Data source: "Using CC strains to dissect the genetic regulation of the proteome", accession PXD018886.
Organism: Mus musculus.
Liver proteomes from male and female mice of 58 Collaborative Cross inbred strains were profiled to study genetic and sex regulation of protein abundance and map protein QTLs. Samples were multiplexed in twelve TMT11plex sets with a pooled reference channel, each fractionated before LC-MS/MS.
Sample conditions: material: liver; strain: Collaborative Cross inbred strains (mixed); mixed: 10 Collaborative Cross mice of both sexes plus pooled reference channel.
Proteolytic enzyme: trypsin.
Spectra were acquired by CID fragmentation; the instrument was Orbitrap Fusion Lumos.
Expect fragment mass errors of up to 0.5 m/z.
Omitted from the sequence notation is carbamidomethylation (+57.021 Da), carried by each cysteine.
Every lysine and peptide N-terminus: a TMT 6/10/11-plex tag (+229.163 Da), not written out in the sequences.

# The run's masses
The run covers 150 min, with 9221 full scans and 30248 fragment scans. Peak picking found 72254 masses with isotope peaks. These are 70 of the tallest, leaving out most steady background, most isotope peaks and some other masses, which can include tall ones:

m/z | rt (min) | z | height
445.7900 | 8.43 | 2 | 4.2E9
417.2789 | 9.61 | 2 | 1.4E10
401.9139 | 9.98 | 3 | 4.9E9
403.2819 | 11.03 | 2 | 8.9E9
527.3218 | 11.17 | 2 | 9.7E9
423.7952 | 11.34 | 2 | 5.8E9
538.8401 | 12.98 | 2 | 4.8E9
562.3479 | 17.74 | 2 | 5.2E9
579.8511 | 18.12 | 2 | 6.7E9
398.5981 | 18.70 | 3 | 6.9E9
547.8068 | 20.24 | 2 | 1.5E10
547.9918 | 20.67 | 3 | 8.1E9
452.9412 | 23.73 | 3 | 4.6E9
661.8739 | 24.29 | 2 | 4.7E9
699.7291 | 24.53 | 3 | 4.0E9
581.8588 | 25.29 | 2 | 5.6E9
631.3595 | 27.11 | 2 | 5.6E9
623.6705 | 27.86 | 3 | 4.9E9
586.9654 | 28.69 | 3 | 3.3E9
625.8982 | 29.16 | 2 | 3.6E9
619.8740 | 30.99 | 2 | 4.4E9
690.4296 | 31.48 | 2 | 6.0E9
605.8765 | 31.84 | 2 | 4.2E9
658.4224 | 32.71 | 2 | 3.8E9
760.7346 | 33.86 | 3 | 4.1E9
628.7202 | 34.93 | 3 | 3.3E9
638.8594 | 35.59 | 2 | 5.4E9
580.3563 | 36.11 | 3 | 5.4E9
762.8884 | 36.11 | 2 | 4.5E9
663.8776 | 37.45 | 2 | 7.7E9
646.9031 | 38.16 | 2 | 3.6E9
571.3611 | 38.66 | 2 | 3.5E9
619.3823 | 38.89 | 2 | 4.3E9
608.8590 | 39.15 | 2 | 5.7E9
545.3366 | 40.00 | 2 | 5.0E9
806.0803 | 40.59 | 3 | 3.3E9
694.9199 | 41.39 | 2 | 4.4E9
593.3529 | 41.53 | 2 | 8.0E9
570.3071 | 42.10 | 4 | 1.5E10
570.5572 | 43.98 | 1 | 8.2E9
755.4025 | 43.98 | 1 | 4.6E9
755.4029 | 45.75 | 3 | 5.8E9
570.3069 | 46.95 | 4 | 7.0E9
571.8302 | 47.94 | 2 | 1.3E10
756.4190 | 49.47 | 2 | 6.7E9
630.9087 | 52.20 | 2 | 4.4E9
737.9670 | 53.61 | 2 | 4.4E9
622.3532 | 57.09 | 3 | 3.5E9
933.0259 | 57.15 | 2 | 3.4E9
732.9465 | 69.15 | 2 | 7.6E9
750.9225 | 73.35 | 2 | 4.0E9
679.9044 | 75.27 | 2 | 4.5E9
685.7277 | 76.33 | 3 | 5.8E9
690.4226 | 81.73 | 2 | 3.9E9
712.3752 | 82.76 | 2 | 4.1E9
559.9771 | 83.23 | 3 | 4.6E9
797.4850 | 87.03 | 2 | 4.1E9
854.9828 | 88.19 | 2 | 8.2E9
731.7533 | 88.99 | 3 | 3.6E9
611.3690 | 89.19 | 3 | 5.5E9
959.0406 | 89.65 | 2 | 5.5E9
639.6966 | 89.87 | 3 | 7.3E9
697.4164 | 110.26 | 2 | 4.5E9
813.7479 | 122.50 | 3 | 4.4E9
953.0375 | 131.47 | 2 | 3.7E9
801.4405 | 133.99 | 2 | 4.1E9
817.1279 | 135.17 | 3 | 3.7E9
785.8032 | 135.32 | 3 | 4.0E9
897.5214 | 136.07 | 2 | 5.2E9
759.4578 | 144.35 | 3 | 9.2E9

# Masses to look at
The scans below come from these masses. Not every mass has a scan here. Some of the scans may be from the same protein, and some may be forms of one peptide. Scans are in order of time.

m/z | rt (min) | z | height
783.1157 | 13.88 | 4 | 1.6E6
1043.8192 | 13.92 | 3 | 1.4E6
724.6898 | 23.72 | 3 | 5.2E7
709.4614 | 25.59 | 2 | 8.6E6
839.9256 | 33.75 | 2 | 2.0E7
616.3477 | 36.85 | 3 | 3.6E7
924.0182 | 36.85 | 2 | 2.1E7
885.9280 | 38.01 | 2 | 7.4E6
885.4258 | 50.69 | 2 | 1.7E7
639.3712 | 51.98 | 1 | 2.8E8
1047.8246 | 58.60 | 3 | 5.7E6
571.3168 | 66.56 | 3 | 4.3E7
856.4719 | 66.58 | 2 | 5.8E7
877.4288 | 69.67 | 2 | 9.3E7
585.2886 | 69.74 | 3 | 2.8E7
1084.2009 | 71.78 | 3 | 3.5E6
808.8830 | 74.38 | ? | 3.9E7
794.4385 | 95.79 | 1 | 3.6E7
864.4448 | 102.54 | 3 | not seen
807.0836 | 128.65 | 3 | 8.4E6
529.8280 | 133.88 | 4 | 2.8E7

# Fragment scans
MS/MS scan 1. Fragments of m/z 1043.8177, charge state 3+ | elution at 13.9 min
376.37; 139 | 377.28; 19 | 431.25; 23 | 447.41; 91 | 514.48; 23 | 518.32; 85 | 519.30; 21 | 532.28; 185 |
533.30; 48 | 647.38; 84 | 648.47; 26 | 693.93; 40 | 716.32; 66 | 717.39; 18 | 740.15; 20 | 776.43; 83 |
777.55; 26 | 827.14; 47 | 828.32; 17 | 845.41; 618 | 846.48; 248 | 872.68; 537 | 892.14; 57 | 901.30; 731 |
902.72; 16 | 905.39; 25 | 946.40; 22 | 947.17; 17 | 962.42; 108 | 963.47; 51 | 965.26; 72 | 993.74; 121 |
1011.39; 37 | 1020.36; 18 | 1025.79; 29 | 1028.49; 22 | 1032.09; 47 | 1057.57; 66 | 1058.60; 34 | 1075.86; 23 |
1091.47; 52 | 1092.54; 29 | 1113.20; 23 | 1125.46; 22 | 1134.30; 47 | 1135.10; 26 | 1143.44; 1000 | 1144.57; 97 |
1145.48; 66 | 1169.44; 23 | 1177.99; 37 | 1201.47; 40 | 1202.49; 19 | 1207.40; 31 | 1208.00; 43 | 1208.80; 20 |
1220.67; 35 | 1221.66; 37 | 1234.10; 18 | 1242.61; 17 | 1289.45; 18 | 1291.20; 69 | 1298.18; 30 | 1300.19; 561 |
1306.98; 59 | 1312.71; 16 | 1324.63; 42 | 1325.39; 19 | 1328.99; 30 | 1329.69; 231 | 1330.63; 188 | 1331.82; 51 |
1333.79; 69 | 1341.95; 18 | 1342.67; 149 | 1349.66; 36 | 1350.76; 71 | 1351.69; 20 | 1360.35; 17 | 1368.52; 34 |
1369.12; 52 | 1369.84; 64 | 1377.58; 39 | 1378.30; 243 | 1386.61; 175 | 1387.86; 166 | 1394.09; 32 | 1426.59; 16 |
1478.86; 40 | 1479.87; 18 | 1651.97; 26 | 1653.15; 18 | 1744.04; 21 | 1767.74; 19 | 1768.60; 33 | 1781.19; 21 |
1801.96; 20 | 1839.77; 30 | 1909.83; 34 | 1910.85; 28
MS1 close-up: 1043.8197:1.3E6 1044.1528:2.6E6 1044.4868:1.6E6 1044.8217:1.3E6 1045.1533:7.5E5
Sequence: NSTPSEPDSGQGPPAEEEEGEEEAAK (prob. 99%)
Source protein: Hepatoma-derived growth factor (Hdgf, P51859)
Matched peaks: y1 at 376.37 | y1+i at 377.28 | b2 at 431.25 | y2 at 447.41 | y3 at 518.32 | y3+i at 519.30 | b3 at 532.28 | b3+i at 533.30 | y4 at 647.38 | y4+i at 648.47 | b5 at 716.32 | b5+i at 717.39 | y5 at 776.43 | y5+i at 777.55 | b6 at 845.41 | b6+i at 846.48 | y14(2+) at 872.68 | y15(2+) at 901.30 | y6 at 905.39 | b17-18(2+) at 946.40 | y7 at 962.42 | y7+i at 963.47 | y17(2+) at 993.74 | b8 at 1057.57 | b8+i at 1058.60 | y8 at 1091.47 | y8+i at 1092.54 | b20(2+) at 1113.20 | y20(2+) at 1143.44 | b10 at 1201.47 | b10+i at 1202.49 | y9 at 1220.67 | b11 at 1329.69 | b11+i at 1330.63 | y10 at 1349.66 | b25(2+) at 1377.58 | b12 at 1386.61 | b17 at 1909.83

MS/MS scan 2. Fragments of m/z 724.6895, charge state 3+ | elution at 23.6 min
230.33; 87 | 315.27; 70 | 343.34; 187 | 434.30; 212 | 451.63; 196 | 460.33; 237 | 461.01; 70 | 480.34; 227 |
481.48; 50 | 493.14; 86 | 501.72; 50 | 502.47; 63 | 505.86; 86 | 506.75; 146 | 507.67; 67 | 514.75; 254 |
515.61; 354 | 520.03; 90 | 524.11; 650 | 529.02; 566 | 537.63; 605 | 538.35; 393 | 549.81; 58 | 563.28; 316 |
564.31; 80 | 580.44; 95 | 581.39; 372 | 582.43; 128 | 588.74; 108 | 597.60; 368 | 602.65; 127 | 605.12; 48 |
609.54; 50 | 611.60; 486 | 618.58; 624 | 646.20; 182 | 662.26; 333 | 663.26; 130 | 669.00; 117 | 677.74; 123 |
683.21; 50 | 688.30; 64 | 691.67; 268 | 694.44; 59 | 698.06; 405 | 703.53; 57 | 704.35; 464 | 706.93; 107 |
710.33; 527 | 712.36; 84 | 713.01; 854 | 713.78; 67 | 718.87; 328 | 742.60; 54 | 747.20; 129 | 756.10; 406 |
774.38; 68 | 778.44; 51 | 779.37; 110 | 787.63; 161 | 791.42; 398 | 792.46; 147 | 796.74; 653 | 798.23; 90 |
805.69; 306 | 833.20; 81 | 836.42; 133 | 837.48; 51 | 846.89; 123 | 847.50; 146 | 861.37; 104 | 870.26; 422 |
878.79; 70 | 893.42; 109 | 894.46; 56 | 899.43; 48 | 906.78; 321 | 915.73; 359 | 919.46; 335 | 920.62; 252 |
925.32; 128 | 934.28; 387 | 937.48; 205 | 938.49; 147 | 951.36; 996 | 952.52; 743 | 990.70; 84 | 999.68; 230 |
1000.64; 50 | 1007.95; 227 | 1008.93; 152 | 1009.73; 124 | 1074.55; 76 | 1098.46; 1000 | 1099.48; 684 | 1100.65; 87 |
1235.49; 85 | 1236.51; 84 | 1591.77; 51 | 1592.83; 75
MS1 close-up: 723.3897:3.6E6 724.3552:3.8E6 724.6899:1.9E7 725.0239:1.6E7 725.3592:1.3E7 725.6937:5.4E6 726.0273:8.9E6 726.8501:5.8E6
Sequence: no confident match

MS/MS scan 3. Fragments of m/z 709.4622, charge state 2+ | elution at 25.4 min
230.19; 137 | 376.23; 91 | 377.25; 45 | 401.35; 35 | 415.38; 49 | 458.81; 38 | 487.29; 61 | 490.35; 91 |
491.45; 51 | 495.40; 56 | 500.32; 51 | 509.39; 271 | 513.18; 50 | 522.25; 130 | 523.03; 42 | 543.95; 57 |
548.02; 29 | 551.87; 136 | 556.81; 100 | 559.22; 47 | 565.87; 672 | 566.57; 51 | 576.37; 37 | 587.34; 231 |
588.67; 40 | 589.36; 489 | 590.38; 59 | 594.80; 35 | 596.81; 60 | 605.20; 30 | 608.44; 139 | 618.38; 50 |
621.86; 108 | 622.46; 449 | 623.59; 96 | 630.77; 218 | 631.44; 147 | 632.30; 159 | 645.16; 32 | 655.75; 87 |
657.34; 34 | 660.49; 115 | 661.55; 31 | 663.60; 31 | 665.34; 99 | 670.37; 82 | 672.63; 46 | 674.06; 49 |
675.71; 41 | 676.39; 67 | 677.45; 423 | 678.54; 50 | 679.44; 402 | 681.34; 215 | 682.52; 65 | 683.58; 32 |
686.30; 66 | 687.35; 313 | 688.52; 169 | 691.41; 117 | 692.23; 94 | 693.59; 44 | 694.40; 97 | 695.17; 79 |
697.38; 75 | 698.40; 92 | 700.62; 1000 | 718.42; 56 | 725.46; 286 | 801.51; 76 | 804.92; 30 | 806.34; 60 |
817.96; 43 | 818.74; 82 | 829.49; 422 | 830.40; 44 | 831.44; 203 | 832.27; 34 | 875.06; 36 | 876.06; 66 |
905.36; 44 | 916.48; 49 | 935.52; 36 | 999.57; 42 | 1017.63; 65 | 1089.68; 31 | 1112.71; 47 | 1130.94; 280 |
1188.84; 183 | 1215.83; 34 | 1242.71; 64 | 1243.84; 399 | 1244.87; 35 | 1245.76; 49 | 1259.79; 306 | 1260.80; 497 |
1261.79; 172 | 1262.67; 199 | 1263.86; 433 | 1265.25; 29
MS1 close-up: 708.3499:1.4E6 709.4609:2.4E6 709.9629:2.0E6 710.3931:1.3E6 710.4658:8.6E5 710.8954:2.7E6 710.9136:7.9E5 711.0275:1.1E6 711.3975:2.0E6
Sequence: KLESTLIR (prob. 99%)
Source protein: Dipeptidyl peptidase 2 (Dpp7, Q9ET22)
Matched peaks: y3 at 401.35 | b5(2+) at 509.39 | b6(2+) at 565.87 | b1 at 587.34 | y5 at 589.36 | y5+i at 590.38 | b7(2+) at 622.46 | a2 at 672.63 | y6 at 718.42 | a3 at 801.51 | b3 at 829.49 | b3+i at 830.40 | y7 at 831.44 | y7+i at 832.27 | b4 at 916.48 | b5-18 at 999.57 | b5 at 1017.63 | b6-18 at 1112.71 | b6 at 1130.94 | b7 at 1243.84 | b7+i at 1244.87

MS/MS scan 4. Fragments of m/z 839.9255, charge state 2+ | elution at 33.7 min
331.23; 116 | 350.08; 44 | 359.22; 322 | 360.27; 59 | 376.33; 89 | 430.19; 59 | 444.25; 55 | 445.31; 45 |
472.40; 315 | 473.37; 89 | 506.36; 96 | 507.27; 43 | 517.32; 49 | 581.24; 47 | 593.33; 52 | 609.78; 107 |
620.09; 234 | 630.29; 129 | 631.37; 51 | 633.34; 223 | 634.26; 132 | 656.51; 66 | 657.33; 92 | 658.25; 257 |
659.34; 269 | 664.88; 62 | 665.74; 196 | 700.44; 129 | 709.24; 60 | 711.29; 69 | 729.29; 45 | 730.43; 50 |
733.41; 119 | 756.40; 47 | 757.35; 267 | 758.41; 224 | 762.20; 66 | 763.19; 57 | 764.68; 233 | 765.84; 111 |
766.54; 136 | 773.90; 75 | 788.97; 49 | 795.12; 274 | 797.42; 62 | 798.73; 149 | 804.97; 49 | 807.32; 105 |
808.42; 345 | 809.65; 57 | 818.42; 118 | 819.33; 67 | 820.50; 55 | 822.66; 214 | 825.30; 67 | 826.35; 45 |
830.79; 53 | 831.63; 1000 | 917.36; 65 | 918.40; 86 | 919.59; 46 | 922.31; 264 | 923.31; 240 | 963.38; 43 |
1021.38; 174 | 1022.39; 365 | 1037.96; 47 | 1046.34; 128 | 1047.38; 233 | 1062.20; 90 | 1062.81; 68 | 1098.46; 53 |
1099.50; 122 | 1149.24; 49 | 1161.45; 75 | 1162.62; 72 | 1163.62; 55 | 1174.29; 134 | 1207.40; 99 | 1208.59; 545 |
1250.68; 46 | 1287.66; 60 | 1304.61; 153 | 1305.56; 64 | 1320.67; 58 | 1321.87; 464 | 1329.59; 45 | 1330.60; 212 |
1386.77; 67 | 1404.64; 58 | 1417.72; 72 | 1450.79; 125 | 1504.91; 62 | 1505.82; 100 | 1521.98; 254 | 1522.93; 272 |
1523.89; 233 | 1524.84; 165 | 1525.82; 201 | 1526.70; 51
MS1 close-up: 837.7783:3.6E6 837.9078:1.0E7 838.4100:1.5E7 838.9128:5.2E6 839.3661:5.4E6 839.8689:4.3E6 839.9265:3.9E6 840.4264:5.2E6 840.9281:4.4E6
Sequence: ELWVCENGSVTR (prob. 99%)
Source protein: ATP-binding cassette sub-family F member 3 (Abcf3, Q8K268)
Matched peaks: a1 at 331.23 | b1 at 359.22 | b1+i at 360.27 | b2 at 472.40 | b2+i at 473.37 | a3 at 630.29 | y6 at 633.34 | b3 at 658.25 | a4 at 729.29 | b4 at 757.35 | y7 at 762.20 | b5 at 917.36 | y8 at 922.31 | y9 at 1021.38 | b6 at 1046.34 | y10 at 1207.40 | b9-17 at 1287.66 | b9 at 1304.61 | b9+i at 1305.56 | y11 at 1320.67 | b10-17 at 1386.77

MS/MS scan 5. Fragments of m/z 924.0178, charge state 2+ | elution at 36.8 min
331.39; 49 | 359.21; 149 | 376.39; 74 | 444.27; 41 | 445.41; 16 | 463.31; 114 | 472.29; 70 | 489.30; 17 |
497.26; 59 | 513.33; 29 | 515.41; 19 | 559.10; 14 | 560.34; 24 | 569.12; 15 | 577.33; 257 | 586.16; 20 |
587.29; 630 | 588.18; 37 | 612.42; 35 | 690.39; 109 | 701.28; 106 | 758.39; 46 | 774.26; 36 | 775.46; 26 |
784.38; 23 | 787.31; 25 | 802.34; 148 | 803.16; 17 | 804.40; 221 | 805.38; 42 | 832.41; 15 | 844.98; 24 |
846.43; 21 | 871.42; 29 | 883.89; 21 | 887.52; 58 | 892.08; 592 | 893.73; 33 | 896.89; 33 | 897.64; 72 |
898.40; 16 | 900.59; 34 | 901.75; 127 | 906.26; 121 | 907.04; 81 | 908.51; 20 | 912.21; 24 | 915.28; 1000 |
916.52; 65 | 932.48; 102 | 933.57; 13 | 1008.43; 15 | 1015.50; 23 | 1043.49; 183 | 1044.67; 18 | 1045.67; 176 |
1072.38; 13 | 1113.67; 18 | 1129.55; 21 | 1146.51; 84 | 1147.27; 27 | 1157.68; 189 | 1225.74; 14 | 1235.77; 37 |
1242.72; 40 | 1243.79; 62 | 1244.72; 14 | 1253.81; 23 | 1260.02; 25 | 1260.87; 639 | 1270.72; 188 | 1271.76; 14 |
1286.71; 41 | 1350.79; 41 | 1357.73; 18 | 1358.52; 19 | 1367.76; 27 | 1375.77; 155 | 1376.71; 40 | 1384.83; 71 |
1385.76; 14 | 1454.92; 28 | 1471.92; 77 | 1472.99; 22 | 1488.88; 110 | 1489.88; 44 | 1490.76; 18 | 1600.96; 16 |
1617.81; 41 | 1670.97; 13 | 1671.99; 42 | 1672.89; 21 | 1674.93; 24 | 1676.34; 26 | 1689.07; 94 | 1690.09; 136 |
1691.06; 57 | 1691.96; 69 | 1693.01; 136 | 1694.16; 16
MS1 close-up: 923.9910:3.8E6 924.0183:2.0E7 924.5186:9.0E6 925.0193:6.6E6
Sequence: EIDNTLQNINSK (prob. 99%)
Source protein: Spectrin alpha chain, erythrocytic 1 (Spta1, P08032)
Matched peaks: b1 at 359.21 | y1 at 376.39 | a2 at 444.27 | y2 at 463.31 | b2 at 472.29 | y3-17 at 560.34 | y3 at 577.33 | b3 at 587.29 | b3+i at 588.18 | y4 at 690.39 | b4 at 701.28 | a5 at 774.26 | b5-18 at 784.38 | b5 at 802.34 | b5+i at 803.16 | y5 at 804.40 | y5+i at 805.38 | a6 at 887.52 | prec-18(2+) at 915.28 | y6 at 932.48 | y6+i at 933.57 | a7 at 1015.50 | b7 at 1043.49 | b7+i at 1044.67 | y7 at 1045.67 | y8 at 1146.51 | b8 at 1157.68 | y9-17 at 1243.79 | y9-17+i at 1244.72 | y9 at 1260.87 | b9 at 1270.72 | b9+i at 1271.76 | b10-17 at 1367.76 | y10 at 1375.77 | y10+i at 1376.71 | b10 at 1384.83 | b10+i at 1385.76 | y11 at 1488.88 | y11+i at 1489.88

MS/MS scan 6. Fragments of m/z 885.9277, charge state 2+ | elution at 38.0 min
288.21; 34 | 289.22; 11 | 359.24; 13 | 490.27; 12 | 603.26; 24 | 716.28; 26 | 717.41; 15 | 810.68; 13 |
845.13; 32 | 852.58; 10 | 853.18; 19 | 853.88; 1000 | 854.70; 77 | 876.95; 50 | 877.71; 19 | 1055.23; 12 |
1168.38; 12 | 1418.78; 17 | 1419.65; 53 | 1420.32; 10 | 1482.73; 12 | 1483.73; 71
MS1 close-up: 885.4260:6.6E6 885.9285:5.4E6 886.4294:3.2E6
Sequence: EMLICTNM[Oxidation]EDLR picked at isotope +1 (prob. 90%)
Source protein: Septin-10 (Septin10, Q8C650)
Matched peaks: y2 at 288.21 | b1 at 359.24 | b2 at 490.27 | b3 at 603.26 | b4 at 716.28 | b4+i at 717.41 | b10 at 1482.73

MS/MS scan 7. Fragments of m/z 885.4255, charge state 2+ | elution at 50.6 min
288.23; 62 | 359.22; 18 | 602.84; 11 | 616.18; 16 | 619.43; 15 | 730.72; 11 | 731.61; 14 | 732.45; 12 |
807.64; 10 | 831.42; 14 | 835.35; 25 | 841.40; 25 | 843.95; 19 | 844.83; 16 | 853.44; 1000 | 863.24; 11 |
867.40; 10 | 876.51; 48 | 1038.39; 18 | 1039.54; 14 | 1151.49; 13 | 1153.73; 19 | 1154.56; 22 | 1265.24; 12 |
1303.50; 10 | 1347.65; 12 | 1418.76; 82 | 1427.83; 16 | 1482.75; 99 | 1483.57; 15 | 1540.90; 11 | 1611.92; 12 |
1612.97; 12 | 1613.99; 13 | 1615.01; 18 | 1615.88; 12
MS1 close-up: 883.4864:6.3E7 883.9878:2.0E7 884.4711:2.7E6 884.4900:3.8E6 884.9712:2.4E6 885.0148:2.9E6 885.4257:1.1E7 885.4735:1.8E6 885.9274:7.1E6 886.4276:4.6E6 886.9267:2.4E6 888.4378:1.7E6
Sequence: EM[Oxidation]LICTNMEDLR (prob. 90%)
Source protein: Septin-10 (Septin10, Q8C650)
Matched peaks: y2 at 288.23 | prec-18(2+) at 876.51 | b10 at 1482.75 | b10+i at 1483.57

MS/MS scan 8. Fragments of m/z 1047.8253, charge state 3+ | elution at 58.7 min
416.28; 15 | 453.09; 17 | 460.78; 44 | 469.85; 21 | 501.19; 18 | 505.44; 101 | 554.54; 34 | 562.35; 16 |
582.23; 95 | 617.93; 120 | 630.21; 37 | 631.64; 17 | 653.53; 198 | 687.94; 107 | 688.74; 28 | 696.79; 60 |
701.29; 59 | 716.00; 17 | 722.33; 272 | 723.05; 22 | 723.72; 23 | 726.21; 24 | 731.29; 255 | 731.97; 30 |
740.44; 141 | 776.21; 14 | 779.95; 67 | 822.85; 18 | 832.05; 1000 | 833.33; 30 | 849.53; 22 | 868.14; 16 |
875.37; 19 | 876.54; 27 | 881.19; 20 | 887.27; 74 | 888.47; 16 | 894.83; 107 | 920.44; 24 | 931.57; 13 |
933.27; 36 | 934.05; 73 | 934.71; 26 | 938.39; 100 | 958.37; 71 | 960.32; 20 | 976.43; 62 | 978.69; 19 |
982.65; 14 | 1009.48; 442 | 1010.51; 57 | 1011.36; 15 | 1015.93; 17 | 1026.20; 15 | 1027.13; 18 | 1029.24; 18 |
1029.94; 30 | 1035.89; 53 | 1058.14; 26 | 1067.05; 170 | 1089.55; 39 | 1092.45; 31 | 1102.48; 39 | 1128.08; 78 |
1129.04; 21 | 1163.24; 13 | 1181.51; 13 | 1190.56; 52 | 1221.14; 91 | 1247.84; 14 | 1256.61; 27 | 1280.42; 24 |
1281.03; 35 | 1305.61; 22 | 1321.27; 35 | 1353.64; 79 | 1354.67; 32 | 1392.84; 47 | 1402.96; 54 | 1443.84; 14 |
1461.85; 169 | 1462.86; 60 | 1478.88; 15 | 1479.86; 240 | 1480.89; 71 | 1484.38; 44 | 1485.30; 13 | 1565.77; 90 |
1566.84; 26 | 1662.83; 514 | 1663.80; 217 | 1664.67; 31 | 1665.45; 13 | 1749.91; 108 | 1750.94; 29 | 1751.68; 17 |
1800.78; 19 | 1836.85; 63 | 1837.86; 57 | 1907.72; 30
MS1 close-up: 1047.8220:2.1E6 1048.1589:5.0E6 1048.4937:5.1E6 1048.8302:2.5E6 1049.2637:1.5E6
Sequence: QSHPTSAAPQASSPPDYTMAWAEYYR (prob. 99%)
Source protein: Far upstream element (FUSE) binding protein 3 (Fubp3, Q3TIX6)
Matched peaks: b7(2+) at 469.85 | b8(2+) at 505.44 | b3 at 582.23 | b10(2+) at 617.93 | y4 at 630.21 | b11(2+) at 653.53 | b12-18(2+) at 687.94 | y5 at 701.29 | b13-18(2+) at 731.29 | b13(2+) at 740.44 | y13(2+) at 832.05 | b6-18 at 849.53 | y6 at 887.27 | b16(2+) at 894.83 | b7-18 at 920.44 | b7 at 938.39 | y7 at 958.37 | b17(2+) at 976.43 | b8 at 1009.48 | b8+i at 1010.51 | y18(2+) at 1067.05 | b19(2+) at 1092.45 | y19(2+) at 1102.48 | b20(2+) at 1128.08 | y9 at 1190.56 | b21(2+) at 1221.14 | b22(2+) at 1256.61 | b11 at 1305.61 | b23(2+) at 1321.27 | y10 at 1353.64 | y10+i at 1354.67 | b13-18 at 1461.85 | b13-18+i at 1462.86 | b13 at 1479.86 | b13+i at 1480.89 | b25(2+) at 1484.38 | y12 at 1565.77 | y12+i at 1566.84 | y13 at 1662.83 | y13+i at 1663.80 | y14 at 1749.91 | y14+i at 1750.94 | y15 at 1836.85 | y15+i at 1837.86 | y16 at 1907.72

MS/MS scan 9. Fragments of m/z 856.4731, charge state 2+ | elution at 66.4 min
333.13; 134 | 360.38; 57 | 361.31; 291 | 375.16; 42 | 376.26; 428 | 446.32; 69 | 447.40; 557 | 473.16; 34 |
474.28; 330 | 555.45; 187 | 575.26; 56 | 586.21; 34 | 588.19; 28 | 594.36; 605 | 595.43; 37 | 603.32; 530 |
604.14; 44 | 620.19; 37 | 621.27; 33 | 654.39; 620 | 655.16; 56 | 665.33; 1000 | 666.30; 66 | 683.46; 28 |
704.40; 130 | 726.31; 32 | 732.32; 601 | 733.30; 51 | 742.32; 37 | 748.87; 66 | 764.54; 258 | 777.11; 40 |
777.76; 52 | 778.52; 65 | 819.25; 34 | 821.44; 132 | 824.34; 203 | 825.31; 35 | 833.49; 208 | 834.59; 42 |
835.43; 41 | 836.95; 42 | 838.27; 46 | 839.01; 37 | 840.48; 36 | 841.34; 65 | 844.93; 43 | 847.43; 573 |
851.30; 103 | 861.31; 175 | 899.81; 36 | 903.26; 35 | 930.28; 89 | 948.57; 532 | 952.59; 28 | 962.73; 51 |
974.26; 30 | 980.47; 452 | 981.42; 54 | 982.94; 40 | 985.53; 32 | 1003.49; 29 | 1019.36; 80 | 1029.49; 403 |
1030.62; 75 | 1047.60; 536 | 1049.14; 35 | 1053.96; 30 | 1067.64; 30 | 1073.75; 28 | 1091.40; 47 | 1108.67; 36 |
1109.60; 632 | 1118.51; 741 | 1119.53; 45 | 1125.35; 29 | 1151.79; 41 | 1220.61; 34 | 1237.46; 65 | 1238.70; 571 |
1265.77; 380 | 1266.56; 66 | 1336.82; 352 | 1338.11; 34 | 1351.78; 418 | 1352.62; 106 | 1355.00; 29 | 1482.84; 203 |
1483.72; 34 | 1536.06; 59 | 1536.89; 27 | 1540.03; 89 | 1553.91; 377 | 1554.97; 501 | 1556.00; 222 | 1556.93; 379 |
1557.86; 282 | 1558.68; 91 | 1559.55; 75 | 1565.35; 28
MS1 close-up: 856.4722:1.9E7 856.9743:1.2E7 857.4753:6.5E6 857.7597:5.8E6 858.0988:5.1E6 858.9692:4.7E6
Sequence: MLEEESVAFAK (prob. 99%)
Source protein: Septin-10 (Septin10, Q8C650)
Matched peaks: a1 at 333.13 | b1 at 361.31 | y1 at 376.26 | a2 at 446.32 | y2 at 447.40 | b2 at 474.28 | y8(2+) at 555.45 | a3 at 575.26 | y3 at 594.36 | y3+i at 595.43 | b3 at 603.32 | b3+i at 604.14 | y4 at 665.33 | y4+i at 666.30 | a4 at 704.40 | b4 at 732.32 | b4+i at 733.30 | y5 at 764.54 | y6-18 or a5 at 833.49 | prec-18(2+) at 847.43 | y6 at 851.30 | b5 at 861.31 | b6-18 at 930.28 | b6 at 948.57 | y7 at 980.47 | y7+i at 981.42 | b7-18 at 1029.49 | b7-18+i at 1030.62 | b7 at 1047.60 | y8 at 1109.60 | b8 at 1118.51 | b8+i at 1119.53 | y9-18 at 1220.61 | y9 at 1238.70 | b9 at 1265.77 | b10 at 1336.82 | y10 at 1351.78 | y10+i at 1352.62

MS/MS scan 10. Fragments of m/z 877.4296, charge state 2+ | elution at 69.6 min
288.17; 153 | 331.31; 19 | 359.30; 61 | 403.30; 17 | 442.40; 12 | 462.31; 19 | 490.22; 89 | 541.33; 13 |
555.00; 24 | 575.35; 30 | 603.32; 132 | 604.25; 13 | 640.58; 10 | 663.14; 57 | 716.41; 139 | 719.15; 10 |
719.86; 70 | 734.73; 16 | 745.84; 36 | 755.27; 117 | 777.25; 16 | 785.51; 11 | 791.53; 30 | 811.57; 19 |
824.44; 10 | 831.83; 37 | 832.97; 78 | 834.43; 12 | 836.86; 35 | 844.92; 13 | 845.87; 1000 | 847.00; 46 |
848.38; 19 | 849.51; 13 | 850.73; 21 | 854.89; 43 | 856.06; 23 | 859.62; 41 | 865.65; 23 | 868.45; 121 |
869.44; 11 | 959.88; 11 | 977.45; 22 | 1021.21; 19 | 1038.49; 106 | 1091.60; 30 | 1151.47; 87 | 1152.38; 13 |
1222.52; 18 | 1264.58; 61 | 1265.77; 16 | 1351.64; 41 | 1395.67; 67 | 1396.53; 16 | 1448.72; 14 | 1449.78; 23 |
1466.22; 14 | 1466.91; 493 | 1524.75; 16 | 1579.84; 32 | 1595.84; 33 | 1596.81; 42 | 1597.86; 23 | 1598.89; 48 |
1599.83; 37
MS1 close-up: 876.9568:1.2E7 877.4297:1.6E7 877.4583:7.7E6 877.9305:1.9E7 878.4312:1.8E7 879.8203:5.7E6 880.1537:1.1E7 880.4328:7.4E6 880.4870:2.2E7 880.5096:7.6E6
Sequence: EMLICTNMEDLR (prob. 99%)
Source protein: Septin-10 (Septin10, Q8C650)
Matched peaks: y2 at 288.17 | b1 at 359.30 | b2 at 490.22 | a3 at 575.35 | b3 at 603.32 | b3+i at 604.25 | b4 at 716.41 | prec-18(2+) at 868.45 | b6 at 977.45 | y8 at 1038.49 | b7 at 1091.60 | y9 at 1151.47 | y9+i at 1152.38 | y10 at 1264.58 | y10+i at 1265.77 | b9 at 1351.64 | y11 at 1395.67 | y11+i at 1396.53 | b11 at 1579.84

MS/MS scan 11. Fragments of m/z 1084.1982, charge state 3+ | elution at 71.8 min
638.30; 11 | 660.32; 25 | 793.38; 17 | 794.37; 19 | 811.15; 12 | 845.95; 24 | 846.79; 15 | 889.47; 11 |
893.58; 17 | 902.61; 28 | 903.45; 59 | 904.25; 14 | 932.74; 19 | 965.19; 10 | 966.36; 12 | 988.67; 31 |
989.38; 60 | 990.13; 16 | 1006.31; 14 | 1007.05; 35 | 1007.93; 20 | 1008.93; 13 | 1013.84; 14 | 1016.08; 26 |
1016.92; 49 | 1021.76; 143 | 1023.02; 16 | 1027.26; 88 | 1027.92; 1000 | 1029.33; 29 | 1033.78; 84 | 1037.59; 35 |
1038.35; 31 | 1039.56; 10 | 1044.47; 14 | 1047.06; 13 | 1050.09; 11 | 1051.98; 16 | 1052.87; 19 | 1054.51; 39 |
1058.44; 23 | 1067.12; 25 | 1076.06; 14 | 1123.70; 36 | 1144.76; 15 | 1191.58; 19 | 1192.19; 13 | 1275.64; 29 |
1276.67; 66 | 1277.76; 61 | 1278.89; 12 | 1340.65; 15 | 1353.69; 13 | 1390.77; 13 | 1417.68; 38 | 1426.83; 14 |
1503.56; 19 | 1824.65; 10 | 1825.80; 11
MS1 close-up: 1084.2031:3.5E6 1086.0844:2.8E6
Sequence: unknown

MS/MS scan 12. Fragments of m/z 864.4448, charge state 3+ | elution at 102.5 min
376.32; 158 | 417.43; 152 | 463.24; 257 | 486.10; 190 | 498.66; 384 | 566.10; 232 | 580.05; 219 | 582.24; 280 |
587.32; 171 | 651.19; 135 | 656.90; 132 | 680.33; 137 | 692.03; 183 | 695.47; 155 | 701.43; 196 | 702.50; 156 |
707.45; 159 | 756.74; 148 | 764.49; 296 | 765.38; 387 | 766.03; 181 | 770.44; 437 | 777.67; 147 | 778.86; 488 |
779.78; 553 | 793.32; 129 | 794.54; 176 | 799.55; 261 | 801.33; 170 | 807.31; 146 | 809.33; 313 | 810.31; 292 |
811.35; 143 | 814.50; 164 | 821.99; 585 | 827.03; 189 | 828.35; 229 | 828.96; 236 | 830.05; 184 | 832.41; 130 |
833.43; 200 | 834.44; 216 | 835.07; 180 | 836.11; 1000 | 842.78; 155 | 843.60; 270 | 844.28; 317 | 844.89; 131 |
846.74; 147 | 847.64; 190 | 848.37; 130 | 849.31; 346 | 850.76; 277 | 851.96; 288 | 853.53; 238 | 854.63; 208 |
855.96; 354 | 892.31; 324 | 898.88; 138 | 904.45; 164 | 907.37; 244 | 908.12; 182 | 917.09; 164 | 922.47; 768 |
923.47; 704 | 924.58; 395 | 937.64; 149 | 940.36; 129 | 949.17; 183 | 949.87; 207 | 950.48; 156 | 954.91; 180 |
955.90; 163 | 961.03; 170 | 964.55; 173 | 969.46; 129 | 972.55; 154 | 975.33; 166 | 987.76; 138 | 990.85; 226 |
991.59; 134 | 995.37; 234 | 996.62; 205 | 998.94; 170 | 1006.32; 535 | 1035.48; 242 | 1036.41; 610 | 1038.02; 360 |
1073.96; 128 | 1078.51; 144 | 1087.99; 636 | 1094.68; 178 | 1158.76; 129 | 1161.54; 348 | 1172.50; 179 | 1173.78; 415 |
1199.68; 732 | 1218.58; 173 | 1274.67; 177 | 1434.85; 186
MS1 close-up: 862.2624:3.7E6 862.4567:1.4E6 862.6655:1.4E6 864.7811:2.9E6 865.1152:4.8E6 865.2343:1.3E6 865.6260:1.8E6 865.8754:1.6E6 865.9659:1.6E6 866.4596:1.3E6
Sequence: GLHNLCAYCTHILNLYFPR (prob. 99%)
Source protein: Metaxin-1 (Mtx1, P47802)
Matched peaks: b7(2+) at 498.66 | b8(2+) at 580.05 | y4 at 582.24 | y5 at 695.47 | b5 at 764.49 | b11(2+) at 778.86 | y6 at 809.33 | y13(2+) at 834.44 | b13(2+) at 892.31 | y7-18 at 904.45 | y7 at 922.47 | b14(2+) at 949.17 | y8 at 1035.48

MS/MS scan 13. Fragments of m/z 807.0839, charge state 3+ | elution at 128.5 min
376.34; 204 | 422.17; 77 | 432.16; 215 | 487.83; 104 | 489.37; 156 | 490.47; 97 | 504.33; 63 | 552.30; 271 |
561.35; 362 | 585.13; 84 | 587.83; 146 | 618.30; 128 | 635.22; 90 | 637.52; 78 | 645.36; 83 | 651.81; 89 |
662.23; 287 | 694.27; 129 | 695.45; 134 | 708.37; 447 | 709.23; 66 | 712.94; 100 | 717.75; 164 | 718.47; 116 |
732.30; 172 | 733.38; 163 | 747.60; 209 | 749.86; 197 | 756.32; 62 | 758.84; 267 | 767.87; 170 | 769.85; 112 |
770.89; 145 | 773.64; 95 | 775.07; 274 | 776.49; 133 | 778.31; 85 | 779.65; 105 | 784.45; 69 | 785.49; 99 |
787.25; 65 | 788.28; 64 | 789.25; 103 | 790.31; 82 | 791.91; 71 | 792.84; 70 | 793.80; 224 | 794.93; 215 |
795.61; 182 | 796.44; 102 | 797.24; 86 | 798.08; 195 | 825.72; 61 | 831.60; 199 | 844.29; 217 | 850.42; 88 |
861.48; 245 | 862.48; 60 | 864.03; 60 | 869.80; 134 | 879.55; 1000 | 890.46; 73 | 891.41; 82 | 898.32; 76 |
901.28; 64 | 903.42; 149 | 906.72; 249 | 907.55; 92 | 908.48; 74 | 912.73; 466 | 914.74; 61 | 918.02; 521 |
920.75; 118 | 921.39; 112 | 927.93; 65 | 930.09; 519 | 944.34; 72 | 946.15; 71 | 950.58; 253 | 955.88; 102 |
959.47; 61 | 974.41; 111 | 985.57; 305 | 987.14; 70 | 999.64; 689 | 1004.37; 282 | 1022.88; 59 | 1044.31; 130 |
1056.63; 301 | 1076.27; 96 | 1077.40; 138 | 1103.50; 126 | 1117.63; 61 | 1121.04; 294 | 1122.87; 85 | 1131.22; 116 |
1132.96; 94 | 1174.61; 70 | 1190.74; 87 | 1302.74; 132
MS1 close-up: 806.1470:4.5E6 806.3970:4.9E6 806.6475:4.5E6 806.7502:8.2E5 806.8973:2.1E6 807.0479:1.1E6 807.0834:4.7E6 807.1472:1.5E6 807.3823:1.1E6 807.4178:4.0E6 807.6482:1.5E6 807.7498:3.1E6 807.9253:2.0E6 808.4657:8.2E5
Sequence: MGQVSELEAQLTQLTEEQR (prob. 99%)
Source protein: Golgin subfamily A member 4 (Golga4, Q91VW5)
Matched peaks: y3 at 432.16 | y4 at 561.35 | b9(2+) at 587.83 | b4 at 645.36 | b10(2+) at 651.81 | y5 at 662.23 | b11(2+) at 708.37 | b5 at 732.30 | b12(2+) at 758.84 | y14(2+) or b6-17 at 844.29 | b6 at 861.48 | b6+i at 862.48 | b14(2+) at 879.55 | y7 at 903.42 | b15(2+) at 930.09 | b7 at 974.41 | b16-18(2+) at 985.57 | y8 at 1004.37 | b8 at 1103.50 | y9 at 1117.63 | b9 at 1174.61 | b10 at 1302.74

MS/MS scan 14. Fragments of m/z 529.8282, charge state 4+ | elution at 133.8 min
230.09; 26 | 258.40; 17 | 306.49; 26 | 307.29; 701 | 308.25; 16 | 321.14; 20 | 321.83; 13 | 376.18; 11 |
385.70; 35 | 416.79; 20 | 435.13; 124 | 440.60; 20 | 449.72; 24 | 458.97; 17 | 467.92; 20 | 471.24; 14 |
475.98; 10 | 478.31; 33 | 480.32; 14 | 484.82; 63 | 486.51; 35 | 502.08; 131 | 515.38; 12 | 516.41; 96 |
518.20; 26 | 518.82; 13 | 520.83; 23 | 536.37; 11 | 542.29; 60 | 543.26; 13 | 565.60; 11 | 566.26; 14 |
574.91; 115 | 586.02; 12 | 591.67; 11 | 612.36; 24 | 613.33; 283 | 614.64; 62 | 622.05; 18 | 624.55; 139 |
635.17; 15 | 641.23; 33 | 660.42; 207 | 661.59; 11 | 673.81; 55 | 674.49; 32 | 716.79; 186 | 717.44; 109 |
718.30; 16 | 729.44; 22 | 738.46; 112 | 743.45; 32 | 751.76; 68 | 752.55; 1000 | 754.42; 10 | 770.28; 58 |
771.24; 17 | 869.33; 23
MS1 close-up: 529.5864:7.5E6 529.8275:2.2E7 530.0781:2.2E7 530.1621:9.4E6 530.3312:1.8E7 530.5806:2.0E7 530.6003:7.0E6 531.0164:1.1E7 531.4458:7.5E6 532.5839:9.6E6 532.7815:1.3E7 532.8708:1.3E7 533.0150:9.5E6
Sequence: LQAVEVVITHLAPGT[Dehydrated]K (prob. 90%)
Source protein: Calcium-regulated heat stable protein 1 (Carhsp1, Q9CR86)
Matched peaks: y2(2+) at 230.09 | y4(2+) at 307.29 | b6(2+) at 435.13 | y7(2+) at 467.92 | y3 at 516.41 | y8(2+) at 518.20 | b3 at 542.29 | b3+i at 543.26 | y9(2+) at 574.91 | y4 at 613.33 | y10(2+) at 624.55 | b4 at 641.23 | b10(2+) at 660.42 | y11(2+) at 673.81 | b11(2+) at 716.79 | y12(2+) at 738.46 | b12(2+) at 752.55 | b5 at 770.28 | b5+i at 771.24 | b6 at 869.33

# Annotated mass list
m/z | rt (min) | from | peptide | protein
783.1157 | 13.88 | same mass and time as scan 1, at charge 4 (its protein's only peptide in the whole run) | NSTPSEPDSGQGPPAEEEEGEEEAAK | Hdgf (rests on one peptide)
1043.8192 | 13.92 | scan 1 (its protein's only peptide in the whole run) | NSTPSEPDSGQGPPAEEEEGEEEAAK | Hdgf (rests on one peptide)
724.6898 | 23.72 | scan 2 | unassigned | -
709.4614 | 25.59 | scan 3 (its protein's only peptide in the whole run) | KLESTLIR | Dpp7 (rests on one peptide)
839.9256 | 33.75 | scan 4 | ELWVCENGSVTR | Abcf3
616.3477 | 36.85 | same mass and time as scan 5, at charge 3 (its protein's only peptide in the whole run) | EIDNTLQNINSK | Spta1 (rests on one peptide)
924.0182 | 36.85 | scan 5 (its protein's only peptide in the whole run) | EIDNTLQNINSK | Spta1 (rests on one peptide)
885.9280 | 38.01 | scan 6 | EMLICTNM[Oxidation]EDLR picked at isotope +1 | Septin10
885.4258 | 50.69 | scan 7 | EM[Oxidation]LICTNMEDLR | Septin10
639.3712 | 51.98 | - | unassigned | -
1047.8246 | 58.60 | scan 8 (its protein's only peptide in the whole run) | QSHPTSAAPQASSPPDYTMAWAEYYR | Fubp3 (rests on one peptide)
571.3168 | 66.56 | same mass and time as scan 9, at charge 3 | MLEEESVAFAK | Septin10
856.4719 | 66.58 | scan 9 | MLEEESVAFAK | Septin10
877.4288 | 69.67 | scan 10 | EMLICTNMEDLR | Septin10
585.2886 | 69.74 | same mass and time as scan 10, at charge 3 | EMLICTNMEDLR | Septin10
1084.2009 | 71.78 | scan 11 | unassigned | -
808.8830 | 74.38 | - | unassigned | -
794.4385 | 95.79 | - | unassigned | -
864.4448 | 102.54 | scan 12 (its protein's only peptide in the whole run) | GLHNLCAYCTHILNLYFPR | Mtx1 (rests on one peptide)
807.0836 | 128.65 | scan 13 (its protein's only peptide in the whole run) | MGQVSELEAQLTQLTEEQR | Golga4 (rests on one peptide)
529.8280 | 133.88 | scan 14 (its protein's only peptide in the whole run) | LQAVEVVITHLAPGT[Dehydrated]K | Carhsp1 (rests on one peptide)

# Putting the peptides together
- Scans 6, 7, 9 and 10: 2 peptides of Septin-10 (Septin10, Q8C650). These scans cover residues 273-284 and 385-395 of its 452 residues.